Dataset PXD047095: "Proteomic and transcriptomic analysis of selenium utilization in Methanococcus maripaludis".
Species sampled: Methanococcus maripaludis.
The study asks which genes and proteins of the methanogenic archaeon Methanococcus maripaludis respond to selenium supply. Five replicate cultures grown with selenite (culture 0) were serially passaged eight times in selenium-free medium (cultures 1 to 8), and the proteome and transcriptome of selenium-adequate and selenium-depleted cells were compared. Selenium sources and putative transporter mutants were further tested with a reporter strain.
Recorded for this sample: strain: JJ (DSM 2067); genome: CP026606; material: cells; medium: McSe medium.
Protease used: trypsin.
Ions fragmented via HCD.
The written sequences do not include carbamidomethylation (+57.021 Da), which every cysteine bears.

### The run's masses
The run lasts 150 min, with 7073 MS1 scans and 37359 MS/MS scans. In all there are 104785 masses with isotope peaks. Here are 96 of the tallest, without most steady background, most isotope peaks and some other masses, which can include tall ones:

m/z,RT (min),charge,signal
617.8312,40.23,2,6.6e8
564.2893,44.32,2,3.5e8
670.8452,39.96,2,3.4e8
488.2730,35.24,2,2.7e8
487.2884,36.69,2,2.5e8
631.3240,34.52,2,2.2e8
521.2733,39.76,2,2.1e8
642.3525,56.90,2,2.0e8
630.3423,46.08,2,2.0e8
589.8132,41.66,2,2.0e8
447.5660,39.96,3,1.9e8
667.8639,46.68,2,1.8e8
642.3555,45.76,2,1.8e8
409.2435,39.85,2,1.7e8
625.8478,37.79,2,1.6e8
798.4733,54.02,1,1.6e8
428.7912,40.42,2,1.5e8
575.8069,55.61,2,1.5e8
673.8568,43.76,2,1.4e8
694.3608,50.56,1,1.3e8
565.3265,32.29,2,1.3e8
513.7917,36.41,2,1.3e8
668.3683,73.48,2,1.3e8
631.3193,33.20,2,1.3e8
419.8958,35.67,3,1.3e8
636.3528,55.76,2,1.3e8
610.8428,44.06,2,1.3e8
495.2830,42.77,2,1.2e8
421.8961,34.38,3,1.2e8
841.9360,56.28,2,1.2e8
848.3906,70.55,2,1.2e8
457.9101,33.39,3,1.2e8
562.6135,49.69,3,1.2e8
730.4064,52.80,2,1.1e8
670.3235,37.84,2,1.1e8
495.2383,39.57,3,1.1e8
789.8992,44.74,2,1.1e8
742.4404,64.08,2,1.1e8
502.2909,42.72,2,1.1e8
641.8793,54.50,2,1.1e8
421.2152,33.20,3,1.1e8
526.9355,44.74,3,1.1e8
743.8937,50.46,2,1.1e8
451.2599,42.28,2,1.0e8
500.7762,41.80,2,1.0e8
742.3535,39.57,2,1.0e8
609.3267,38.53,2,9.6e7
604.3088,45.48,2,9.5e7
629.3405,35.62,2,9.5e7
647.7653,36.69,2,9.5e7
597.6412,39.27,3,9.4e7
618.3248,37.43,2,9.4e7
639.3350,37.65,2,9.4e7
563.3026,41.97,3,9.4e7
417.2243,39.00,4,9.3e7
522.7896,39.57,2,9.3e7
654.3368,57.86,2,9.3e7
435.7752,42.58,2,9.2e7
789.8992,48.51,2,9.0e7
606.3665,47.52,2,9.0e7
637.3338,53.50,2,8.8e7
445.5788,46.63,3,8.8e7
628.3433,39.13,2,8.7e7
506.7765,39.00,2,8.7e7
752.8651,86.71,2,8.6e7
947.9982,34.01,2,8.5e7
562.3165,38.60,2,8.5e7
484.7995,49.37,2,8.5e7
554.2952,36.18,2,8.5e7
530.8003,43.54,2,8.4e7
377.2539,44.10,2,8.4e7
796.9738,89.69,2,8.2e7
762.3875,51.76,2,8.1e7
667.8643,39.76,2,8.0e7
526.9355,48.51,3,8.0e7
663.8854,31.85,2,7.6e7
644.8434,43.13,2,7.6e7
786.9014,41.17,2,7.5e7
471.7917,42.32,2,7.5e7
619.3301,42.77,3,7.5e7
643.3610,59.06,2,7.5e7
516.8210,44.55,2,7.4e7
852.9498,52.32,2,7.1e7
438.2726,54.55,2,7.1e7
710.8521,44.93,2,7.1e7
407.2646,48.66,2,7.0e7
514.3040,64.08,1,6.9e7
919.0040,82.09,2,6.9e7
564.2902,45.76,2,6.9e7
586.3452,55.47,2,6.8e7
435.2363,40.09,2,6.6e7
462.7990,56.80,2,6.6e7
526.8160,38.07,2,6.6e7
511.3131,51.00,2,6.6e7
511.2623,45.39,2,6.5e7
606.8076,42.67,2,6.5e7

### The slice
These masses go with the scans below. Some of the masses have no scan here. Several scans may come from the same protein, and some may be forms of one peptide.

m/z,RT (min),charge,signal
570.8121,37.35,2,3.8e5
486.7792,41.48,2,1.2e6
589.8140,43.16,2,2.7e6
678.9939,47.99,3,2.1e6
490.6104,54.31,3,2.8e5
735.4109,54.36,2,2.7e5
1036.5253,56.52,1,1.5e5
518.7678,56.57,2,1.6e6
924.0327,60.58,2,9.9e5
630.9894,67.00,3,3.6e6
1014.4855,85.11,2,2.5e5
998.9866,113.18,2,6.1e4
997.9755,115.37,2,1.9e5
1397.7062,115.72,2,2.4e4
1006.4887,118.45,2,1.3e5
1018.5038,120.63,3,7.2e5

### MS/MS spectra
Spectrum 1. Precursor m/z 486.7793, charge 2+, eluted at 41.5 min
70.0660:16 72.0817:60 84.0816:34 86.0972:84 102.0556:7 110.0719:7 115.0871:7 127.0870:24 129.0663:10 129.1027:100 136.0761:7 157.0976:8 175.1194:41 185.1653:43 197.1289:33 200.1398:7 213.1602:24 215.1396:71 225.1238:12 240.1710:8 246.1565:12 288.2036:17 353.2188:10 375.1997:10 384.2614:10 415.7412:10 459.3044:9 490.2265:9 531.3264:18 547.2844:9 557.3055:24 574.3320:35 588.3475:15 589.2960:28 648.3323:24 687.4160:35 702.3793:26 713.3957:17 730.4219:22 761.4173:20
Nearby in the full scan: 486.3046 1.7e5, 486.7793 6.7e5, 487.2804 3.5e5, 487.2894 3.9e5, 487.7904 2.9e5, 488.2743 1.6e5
Top hit: AAKLVDEAR
Confidence: 0.99
Also possible: none in contention
Protein: F420-dependent methylenetetrahydromethanopterin dehydrogenase (mtd, Q6M099)
Peak identities:
70.0660 16 ?
72.0817 60 V immonium
84.0816 34 K-NH3 immonium
86.0972 84 L/I immonium
102.0556 7 E immonium
110.0719 7 ?
115.0871 7 a2
127.0870 24 ?
129.0663 10 ?
129.1027 100 ?
136.0761 7 ?
157.0976 8 ?
175.1194 41 y1
185.1653 43 ?
197.1289 33 ?
200.1398 7 ?
213.1602 24 ?
215.1396 71 ?
225.1238 12 ?
240.1710 8 ?
246.1565 12 y2
288.2036 17 ?
353.2188 10 ?
375.1997 10 y3
384.2614 10 b4
415.7412 10 y7++
459.3044 9 ?
490.2265 9 y4
531.3264 18 ?
547.2844 9 ?
557.3055 24 ?
574.3320 35 ?
588.3475 15 ?
589.2960 28 y5
648.3323 24 ?
687.4160 35 ?
702.3793 26 y6
713.3957 17 ?
730.4219 22 ?
761.4173 20 ?

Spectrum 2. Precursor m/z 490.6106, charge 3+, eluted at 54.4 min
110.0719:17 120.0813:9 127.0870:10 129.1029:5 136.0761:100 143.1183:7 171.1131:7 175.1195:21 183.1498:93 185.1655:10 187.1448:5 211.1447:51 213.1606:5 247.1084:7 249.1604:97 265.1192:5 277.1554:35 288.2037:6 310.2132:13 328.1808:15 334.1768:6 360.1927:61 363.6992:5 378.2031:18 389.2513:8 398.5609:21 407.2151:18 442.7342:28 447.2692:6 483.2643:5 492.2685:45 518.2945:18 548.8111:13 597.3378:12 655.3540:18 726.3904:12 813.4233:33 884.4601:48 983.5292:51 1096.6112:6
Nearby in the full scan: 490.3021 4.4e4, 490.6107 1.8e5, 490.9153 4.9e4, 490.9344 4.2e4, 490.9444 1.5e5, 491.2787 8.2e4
Top hit: YIPIVASAHETIR
Confidence: 0.99
Also possible: none in contention
Protein: F420-dependent methylenetetrahydromethanopterin dehydrogenase (mtd, Q6M099)
Peak identities:
110.0719 17 H immonium
120.0813 9 ?
127.0870 10 ?
129.1029 5 ?
136.0761 100 Y immonium
143.1183 7 internal-VA-CO
171.1131 7 internal-VA
175.1195 21 y1
183.1498 93 internal-IP-CO
185.1655 10 internal-IV-CO
187.1448 5 ?
211.1447 51 internal-IP
213.1606 5 internal-IV
247.1084 7 ?
249.1604 97 a2
265.1192 5 ?
277.1554 35 b2
288.2037 6 y2
310.2132 13 internal-PIV
328.1808 15 y5++
334.1768 6 ?
360.1927 61 ?
363.6992 5 y6++
378.2031 18 ?
389.2513 8 y3
398.5609 21 y11+++
407.2151 18 y7++
442.7342 28 y8++
447.2692 6 ?
483.2643 5 y9-H2O++
492.2685 45 y9++
518.2945 18 y4
548.8111 13 y10++
597.3378 12 y11++
655.3540 18 y5
726.3904 12 y6
813.4233 33 y7
884.4601 48 y8
983.5292 51 y9
1096.6112 6 y10

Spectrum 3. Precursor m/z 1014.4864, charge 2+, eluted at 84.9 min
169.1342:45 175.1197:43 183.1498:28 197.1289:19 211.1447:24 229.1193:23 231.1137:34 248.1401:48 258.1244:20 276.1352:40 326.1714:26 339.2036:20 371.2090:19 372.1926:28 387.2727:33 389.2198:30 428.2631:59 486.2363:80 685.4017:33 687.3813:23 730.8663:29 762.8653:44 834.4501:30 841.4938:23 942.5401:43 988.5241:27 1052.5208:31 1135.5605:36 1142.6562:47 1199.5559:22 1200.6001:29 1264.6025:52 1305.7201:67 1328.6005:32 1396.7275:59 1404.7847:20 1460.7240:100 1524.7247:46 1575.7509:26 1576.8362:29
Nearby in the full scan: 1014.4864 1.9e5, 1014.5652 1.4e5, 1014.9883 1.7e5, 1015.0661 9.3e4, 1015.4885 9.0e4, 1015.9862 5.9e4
Top hit: QFLDPVEM(+15.99)AM(+15.99)FNADVIR
Confidence: 0.99
Also possible: none in contention
Protein: F420-dependent methylenetetrahydromethanopterin dehydrogenase (mtd, Q6M099)
Peak identities:
169.1342 45 ?
175.1197 43 y1
183.1498 28 ?
197.1289 19 ?
211.1447 24 ?
229.1193 23 ?
231.1137 34 ?
248.1401 48 a2
258.1244 20 b2-H2O
276.1352 40 b2
326.1714 26 internal-LDP
339.2036 20 ?
371.2090 19 b3-H2O
372.1926 28 b3-NH3
387.2727 33 y3
389.2198 30 b3
428.2631 59 ?
486.2363 80 b4-H2O
685.4017 33 ?
687.3813 23 y6
730.8663 29 y13-CH4SO++
762.8653 44 y13++
834.4501 30 y7
841.4938 23 ?
942.5401 43 ?
988.5241 27 y9-CH4SO
1052.5208 31 y9
1135.5605 36 y10-CH4SO
1142.6562 47 ?
1199.5559 22 y10
1200.6001 29 ?
1264.6025 52 y11-CH4SO
1305.7201 67 ?
1328.6005 32 y11
1396.7275 59 ?
1404.7847 20 ?
1460.7240 100 y13-CH4SO
1524.7247 46 y13
1575.7509 26 y14-CH4SO
1576.8362 29 ?

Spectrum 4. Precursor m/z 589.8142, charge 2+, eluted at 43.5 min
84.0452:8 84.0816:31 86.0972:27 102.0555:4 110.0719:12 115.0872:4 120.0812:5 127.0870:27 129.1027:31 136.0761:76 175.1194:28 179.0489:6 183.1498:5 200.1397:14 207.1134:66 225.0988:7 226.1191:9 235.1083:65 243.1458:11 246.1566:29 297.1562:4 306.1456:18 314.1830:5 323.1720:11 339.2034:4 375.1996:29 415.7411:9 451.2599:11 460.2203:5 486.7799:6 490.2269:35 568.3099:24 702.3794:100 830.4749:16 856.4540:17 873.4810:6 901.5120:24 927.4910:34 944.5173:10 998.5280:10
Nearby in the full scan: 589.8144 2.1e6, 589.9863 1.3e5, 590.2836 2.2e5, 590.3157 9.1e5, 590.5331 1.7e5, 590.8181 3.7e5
Against scan 1, the neutral mass is about 206.07 Da heavier. Shared peaks include that scan's y1, y2, y3, y4 and y6.
Top hit: YAAK(+43.01)LVDEAR
Confidence: 0.80
Also possible: (+43.01)-YAAKLVDEAR, probability 0.05
Protein: F420-dependent methylenetetrahydromethanopterin dehydrogenase (mtd, Q6M099)
Peak identities (best match):
84.0452 8 E-H2O immonium
84.0816 31 ?
86.0972 27 L/I immonium
102.0555 4 E immonium
110.0719 12 ?
115.0872 4 ?
120.0812 5 ?
127.0870 27 ?
129.1027 31 ?
136.0761 76 Y immonium
175.1194 28 y1
179.0489 6 ?
183.1498 5 ?
200.1397 14 ?
207.1134 66 a2
225.0988 7 ?
226.1191 9 ?
235.1083 65 b2
243.1458 11 internal-AK(+43.01)
246.1566 29 y2
297.1562 4 ?
306.1456 18 b3
314.1830 5 internal-AAK(+43.01)
323.1720 11 ?
339.2034 4 ?
375.1996 29 y3
415.7411 9 ?
451.2599 11 ?
460.2203 5 b4-NH3
486.7799 6 ?
490.2269 35 y4
568.3099 24 ?
702.3794 100 y6
830.4749 16 ?
856.4540 17 y7-NH3
873.4810 6 y7
901.5120 24 ?
927.4910 34 y8-NH3
944.5173 10 y8
998.5280 10 y9-NH3

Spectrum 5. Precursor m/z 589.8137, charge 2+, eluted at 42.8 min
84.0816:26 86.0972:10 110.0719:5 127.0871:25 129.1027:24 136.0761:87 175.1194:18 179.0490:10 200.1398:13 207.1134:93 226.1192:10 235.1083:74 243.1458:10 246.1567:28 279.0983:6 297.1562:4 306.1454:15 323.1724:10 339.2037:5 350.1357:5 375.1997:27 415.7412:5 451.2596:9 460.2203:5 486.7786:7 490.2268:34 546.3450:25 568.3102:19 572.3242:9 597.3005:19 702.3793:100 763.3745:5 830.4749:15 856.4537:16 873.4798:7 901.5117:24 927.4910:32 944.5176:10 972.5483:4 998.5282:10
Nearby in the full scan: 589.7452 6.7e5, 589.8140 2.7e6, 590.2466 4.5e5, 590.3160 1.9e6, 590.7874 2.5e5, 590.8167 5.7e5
Top hit: no peptide assigned

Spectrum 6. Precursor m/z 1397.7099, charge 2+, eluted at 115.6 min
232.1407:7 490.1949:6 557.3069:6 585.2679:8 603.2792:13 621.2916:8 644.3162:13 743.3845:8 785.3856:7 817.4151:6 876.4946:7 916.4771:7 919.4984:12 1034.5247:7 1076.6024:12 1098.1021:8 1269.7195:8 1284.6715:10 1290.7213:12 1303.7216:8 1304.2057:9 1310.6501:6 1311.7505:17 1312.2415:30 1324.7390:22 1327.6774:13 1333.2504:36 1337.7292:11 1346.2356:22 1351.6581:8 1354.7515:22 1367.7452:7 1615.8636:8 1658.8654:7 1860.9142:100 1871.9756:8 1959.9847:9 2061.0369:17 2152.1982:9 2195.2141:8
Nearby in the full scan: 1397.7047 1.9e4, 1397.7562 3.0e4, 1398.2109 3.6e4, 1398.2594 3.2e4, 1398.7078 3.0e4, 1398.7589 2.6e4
Top hit: SFGDTLITVPNANIVQTEIENFSER
Confidence: 0.60
Also possible: none of these, probability 0.40
Protein: MscS family membrane protein (HNP85_001708, A0A7J9NRF0), if the peptide is right
Peak identities:
232.1407 7 ?
490.1949 6 b5-H2O
557.3069 6 ?
585.2679 8 ?
603.2792 13 b6-H2O
621.2916 8 b6
644.3162 13 ?
743.3845 8 ?
785.3856 7 ?
817.4151 6 b8-H2O
876.4946 7 ?
916.4771 7 b9-H2O
919.4984 12 ?
1034.5247 7 ?
1076.6024 12 ?
1098.1021 8 ?
1269.7195 8 ?
1284.6715 10 ?
1290.7213 12 ?
1303.7216 8 ?
1304.2057 9 ?
1310.6501 6 ?
1311.7505 17 ?
1312.2415 30 ?
1324.7390 22 ?
1327.6774 13 ?
1333.2504 36 ?
1337.7292 11 ?
1346.2356 22 ?
1351.6581 8 y11
1354.7515 22 ?
1367.7452 7 ?
1615.8636 8 ?
1658.8654 7 ?
1860.9142 100 y16
1871.9756 8 ?
1959.9847 9 y17
2061.0369 17 y18
2152.1982 9 ?
2195.2141 8 ?

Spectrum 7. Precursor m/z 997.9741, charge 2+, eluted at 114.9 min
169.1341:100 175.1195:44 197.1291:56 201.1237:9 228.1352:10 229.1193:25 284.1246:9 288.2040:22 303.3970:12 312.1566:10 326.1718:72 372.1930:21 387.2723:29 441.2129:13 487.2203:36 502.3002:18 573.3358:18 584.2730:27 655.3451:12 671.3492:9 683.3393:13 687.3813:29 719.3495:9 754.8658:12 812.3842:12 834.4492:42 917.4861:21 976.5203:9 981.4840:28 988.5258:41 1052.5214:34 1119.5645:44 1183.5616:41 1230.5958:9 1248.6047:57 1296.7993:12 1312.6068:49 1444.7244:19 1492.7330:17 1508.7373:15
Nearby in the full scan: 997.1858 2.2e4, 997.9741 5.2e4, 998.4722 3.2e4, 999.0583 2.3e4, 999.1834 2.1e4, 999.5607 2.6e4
Relative to scan 3, the neutral mass is about 33.02 Da lighter. The peaks in common include that scan's y1, y3, y6, y7 and y9.
Top hit: (-17.03)-QFLDPVEMAM(+15.99)FNADVIR
Confidence: 0.99
Also possible: none in contention
Protein: F420-dependent methylenetetrahydromethanopterin dehydrogenase (mtd, Q6M099)
Peak identities:
169.1341 100 internal-PV-CO
175.1195 44 y1
197.1291 56 internal-PV
201.1237 9 internal-LD-CO
228.1352 10 ?
229.1193 25 internal-LD
284.1246 9 ?
288.2040 22 y2
303.3970 12 ?
312.1566 10 internal-DPV
326.1718 72 internal-LDP
372.1930 21 b3
387.2723 29 y3
441.2129 13 ?
487.2203 36 b4
502.3002 18 y4
573.3358 18 y5
584.2730 27 b5
655.3451 12 a6
671.3492 9 ?
683.3393 13 b6
687.3813 29 y6
719.3495 9 ?
754.8658 12 y13++
812.3842 12 b7
834.4492 42 y7
917.4861 21 y8-CH4SO
976.5203 9 ?
981.4840 28 y8
988.5258 41 y9-CH4SO
1052.5214 34 y9
1119.5645 44 y10-CH4SO
1183.5616 41 y10
1230.5958 9 ?
1248.6047 57 y11-CH4SO
1296.7993 12 ?
1312.6068 49 y11
1444.7244 19 y13-CH4SO
1492.7330 17 ?
1508.7373 15 y13

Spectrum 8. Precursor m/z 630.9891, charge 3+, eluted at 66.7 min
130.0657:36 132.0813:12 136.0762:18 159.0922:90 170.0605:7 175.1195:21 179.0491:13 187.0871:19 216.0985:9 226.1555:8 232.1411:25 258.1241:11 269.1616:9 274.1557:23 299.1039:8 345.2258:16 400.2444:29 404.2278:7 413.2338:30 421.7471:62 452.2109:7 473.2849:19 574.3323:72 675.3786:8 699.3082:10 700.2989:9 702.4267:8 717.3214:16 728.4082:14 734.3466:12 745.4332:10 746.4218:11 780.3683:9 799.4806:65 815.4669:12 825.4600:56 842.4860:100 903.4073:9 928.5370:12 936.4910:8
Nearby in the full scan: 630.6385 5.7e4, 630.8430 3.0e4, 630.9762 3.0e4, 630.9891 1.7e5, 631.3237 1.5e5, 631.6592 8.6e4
Top hit: HN(+0.98)HWVVELEASQITAR
Confidence: 0.50
Also possible: none of these, probability 0.50
Protein: Archaeal ATPase (H0S71_08725, A0A2L1CAS1), if the peptide is right
Peak identities:
130.0657 36 ?
132.0813 12 ?
136.0762 18 ?
159.0922 90 W immonium
170.0605 7 ?
175.1195 21 y1
179.0491 13 ?
187.0871 19 ?
216.0985 9 ?
226.1555 8 ?
232.1411 25 ?
258.1241 11 ?
269.1616 9 ?
274.1557 23 ?
299.1039 8 ?
345.2258 16 ?
400.2444 29 ?
404.2278 7 ?
413.2338 30 ?
421.7471 62 ?
452.2109 7 b7++
473.2849 19 ?
574.3323 72 ?
675.3786 8 y6
699.3082 10 ?
700.2989 9 ?
702.4267 8 ?
717.3214 16 ?
728.4082 14 y7-H2O
734.3466 12 ?
745.4332 10 ?
746.4218 11 y7
780.3683 9 ?
799.4806 65 ?
815.4669 12 ?
825.4600 56 ?
842.4860 100 ?
903.4073 9 b7
928.5370 12 ?
936.4910 8 ?

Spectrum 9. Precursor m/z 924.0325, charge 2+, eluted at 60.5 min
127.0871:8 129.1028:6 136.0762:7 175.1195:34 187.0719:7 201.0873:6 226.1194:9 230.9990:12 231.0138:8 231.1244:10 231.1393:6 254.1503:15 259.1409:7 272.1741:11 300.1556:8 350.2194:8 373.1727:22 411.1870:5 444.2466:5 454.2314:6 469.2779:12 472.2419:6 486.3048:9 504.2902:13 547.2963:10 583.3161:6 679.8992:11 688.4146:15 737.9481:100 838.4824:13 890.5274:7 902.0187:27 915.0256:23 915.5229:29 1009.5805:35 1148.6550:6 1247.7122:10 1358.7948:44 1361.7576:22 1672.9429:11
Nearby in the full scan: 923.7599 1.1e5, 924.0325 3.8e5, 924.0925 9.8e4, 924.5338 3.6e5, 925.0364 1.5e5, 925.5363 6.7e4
Top hit: ATAEVPLRPNVVNPITR
Confidence: 0.90
Also possible: none in contention
Protein: Fumarate hydratase subunit alpha (HNP85_001565, A0A8T4H351)
Peak identities:
127.0871 8 ?
129.1028 6 ?
136.0762 7 ?
175.1195 34 y1
187.0719 7 ?
201.0873 6 internal-AE
226.1194 9 b3-H2O
230.9990 12 ?
231.0138 8 ?
231.1244 10 ?
231.1393 6 ?
254.1503 15 ?
259.1409 7 y2-NH3
272.1741 11 ?
300.1556 8 internal-AEV
350.2194 8 ?
373.1727 22 b4
411.1870 5 ?
444.2466 5 a5
454.2314 6 b5-H2O
469.2779 12 y4-NH3
472.2419 6 b5
486.3048 9 y4
504.2902 13 ?
547.2963 10 ?
583.3161 6 y5-NH3
679.8992 11 y12-NH3++
688.4146 15 y12++
737.9481 100 y13++
838.4824 13 b8
890.5274 7 ?
902.0187 27 ?
915.0256 23 p-H2O++
915.5229 29 p-NH3++
1009.5805 35 y9
1148.6550 6 b11
1247.7122 10 b12
1358.7948 44 y12-NH3
1361.7576 22 b13
1672.9429 11 b16

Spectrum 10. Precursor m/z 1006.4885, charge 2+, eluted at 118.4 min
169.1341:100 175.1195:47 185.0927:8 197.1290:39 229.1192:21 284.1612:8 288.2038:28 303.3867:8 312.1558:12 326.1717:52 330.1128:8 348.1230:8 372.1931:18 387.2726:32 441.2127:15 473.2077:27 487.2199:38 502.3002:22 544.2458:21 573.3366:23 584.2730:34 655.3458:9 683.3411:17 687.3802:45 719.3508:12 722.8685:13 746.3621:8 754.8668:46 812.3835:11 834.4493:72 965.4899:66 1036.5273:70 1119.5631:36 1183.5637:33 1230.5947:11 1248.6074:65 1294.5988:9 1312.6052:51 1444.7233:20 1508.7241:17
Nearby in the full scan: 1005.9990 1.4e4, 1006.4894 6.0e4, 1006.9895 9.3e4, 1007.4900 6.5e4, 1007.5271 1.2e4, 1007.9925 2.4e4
Against scan 3, this peptide measures about 16.00 Da lighter. Shared peaks include scan 3's y1, y3, y6 and y7. Moved by the same mass, divided by the ion's charge: scan 3's y9 to 1036.53, y10 to 1183.56, y11 to 1312.61, y13 to 1508.72, y13++ to 754.87.
Top hit: QFLDPVEM(+15.99)AMFNADVIR
Confidence: 0.99
Also possible: none in contention
Protein: F420-dependent methylenetetrahydromethanopterin dehydrogenase (mtd, Q6M099)
Peak identities:
169.1341 100 internal-PV-CO
175.1195 47 y1
185.0927 8 ?
197.1290 39 internal-PV
229.1192 21 internal-LD
284.1612 8 ?
288.2038 28 y2
303.3867 8 ?
312.1558 12 internal-DPV
326.1717 52 internal-LDP
330.1128 8 internal-EM(+15.99)A-H2O
348.1230 8 internal-EM(+15.99)A
372.1931 18 b3-NH3
387.2726 32 y3
441.2127 15 ?
473.2077 27 internal-PVEM(+15.99)
487.2199 38 b4-NH3
502.3002 22 y4
544.2458 21 internal-PVEM(+15.99)A
573.3366 23 y5
584.2730 34 b5-NH3
655.3458 9 ?
683.3411 17 b6-NH3
687.3802 45 y6
719.3508 12 ?
722.8685 13 y13-CH4SO++
746.3621 8 ?
754.8668 46 y13++
812.3835 11 y14++
834.4493 72 y7
965.4899 66 y8
1036.5273 70 y9
1119.5631 36 y10-CH4SO
1183.5637 33 y10
1230.5947 11 ?
1248.6074 65 y11-CH4SO
1294.5988 9 y11-H2O
1312.6052 51 y11
1444.7233 20 y13-CH4SO
1508.7241 17 y13

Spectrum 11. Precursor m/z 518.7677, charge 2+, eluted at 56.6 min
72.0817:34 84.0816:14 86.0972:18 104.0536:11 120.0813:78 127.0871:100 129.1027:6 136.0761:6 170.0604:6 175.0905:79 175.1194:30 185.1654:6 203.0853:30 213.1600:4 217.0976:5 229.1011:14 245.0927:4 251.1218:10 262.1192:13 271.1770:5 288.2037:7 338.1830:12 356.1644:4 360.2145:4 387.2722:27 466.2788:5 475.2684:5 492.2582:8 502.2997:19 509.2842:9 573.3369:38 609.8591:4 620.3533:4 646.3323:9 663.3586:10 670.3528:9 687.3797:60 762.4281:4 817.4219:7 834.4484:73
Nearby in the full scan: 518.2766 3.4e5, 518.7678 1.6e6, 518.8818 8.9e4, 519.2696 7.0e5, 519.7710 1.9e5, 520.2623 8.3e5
Relative to scan 10, this peptide measures about 975.44 Da lighter. Shared peaks include scan 10's y1, y2, y3, y4, y5, y6 and y7.
Top hit: AMFNADVIR
Confidence: 0.99
Also possible: none in contention
Protein: F420-dependent methylenetetrahydromethanopterin dehydrogenase (mtd, Q6M099)
Peak identities:
72.0817 34 V immonium
84.0816 14 ?
86.0972 18 L/I immonium
104.0536 11 M immonium
120.0813 78 F immonium
127.0871 100 ?
129.1027 6 ?
136.0761 6 ?
170.0604 6 ?
175.0905 79 a2
175.1194 30 y1
185.1654 6 internal-VI-CO
203.0853 30 b2
213.1600 4 internal-VI
217.0976 5 ?
229.1011 14 ?
245.0927 4 ?
251.1218 10 ?
262.1192 13 internal-FN
271.1770 5 y2-NH3
288.2037 7 y2
338.1830 12 ?
356.1644 4 ?
360.2145 4 ?
387.2722 27 y3
466.2788 5 ?
475.2684 5 ?
492.2582 8 ?
502.2997 19 y4
509.2842 9 ?
573.3369 38 y5
609.8591 4 ?
620.3533 4 ?
646.3323 9 ?
663.3586 10 ?
670.3528 9 y6-NH3
687.3797 60 y6
762.4281 4 ?
817.4219 7 y7-NH3
834.4484 73 y7

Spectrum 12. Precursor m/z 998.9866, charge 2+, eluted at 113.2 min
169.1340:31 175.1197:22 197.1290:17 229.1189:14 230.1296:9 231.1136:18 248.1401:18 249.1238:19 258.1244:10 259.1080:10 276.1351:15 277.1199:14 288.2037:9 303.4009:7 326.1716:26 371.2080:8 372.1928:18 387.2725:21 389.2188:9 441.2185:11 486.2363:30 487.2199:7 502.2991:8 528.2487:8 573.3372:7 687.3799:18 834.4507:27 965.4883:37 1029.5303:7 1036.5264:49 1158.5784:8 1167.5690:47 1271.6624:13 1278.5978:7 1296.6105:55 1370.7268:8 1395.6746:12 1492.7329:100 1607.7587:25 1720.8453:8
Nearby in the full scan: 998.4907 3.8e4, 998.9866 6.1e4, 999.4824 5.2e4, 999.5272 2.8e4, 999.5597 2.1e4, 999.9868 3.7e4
Top hit: QFLDPVEMAMFNADVIR at M+1
Confidence: 0.90
Also possible: none in contention
Protein: F420-dependent methylenetetrahydromethanopterin dehydrogenase (mtd, Q6M099)
Peak identities:
169.1340 31 internal-PV-CO
175.1197 22 y1
197.1290 17 internal-PV
229.1189 14 internal-LD
230.1296 9 ?
231.1136 18 ?
248.1401 18 a2
249.1238 19 ?
258.1244 10 b2-H2O
259.1080 10 b2-NH3
276.1351 15 b2
277.1199 14 ?
288.2037 9 y2
303.4009 7 ?
326.1716 26 internal-LDP
371.2080 8 b3-H2O
372.1928 18 b3-NH3
387.2725 21 y3
389.2188 9 b3
441.2185 11 ?
486.2363 30 b4-H2O
487.2199 7 b4-NH3
502.2991 8 y4
528.2487 8 internal-PVEMA
573.3372 7 y5
687.3799 18 y6
834.4507 27 y7
965.4883 37 y8
1029.5303 7 ?
1036.5264 49 y9
1158.5784 8 ?
1167.5690 47 y10
1271.6624 13 ?
1278.5978 7 y11-H2O
1296.6105 55 y11
1370.7268 8 ?
1395.6746 12 y12
1492.7329 100 y13
1607.7587 25 y14
1720.8453 8 y15

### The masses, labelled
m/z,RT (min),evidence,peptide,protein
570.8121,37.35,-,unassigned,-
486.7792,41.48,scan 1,AAKLVDEAR,mtd
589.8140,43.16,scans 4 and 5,YAAK(+43.01)LVDEAR (site uncertain),mtd
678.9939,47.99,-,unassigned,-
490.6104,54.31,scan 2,YIPIVASAHETIR,mtd
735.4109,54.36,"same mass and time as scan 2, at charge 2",YIPIVASAHETIR,mtd
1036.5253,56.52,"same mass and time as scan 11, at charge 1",AMFNADVIR,mtd
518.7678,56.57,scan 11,AMFNADVIR,mtd
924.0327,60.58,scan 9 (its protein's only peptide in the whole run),ATAEVPLRPNVVNPITR,Fumarate hydratase subunit alpha (A0A8T4H351) (rests on one peptide)
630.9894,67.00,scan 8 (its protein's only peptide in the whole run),HN(+0.98)HWVVELEASQITAR (uncertain),"Archaeal ATPase (A0A2L1CAS1), if the peptide is right (rests on one peptide)"
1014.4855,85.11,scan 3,QFLDPVEM(+15.99)AM(+15.99)FNADVIR,mtd
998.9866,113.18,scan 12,QFLDPVEMAMFNADVIR at M+1,mtd
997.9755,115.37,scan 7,(-17.03)-QFLDPVEMAM(+15.99)FNADVIR,mtd
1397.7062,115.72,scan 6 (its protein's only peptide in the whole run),SFGDTLITVPNANIVQTEIENFSER (uncertain),"MscS family membrane protein (A0A7J9NRF0), if the peptide is right (rests on one peptide)"
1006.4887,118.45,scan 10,QFLDPVEM(+15.99)AMFNADVIR,mtd
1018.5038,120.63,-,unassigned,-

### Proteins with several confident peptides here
- Scans 1, 2, 3, 4, 7, 10, 11 and 12: 5 peptides of F420-dependent methylenetetrahydromethanopterin dehydrogenase (mtd, Q6M099). These scans cover residues 126-142 and 224-246 of its 277 residues.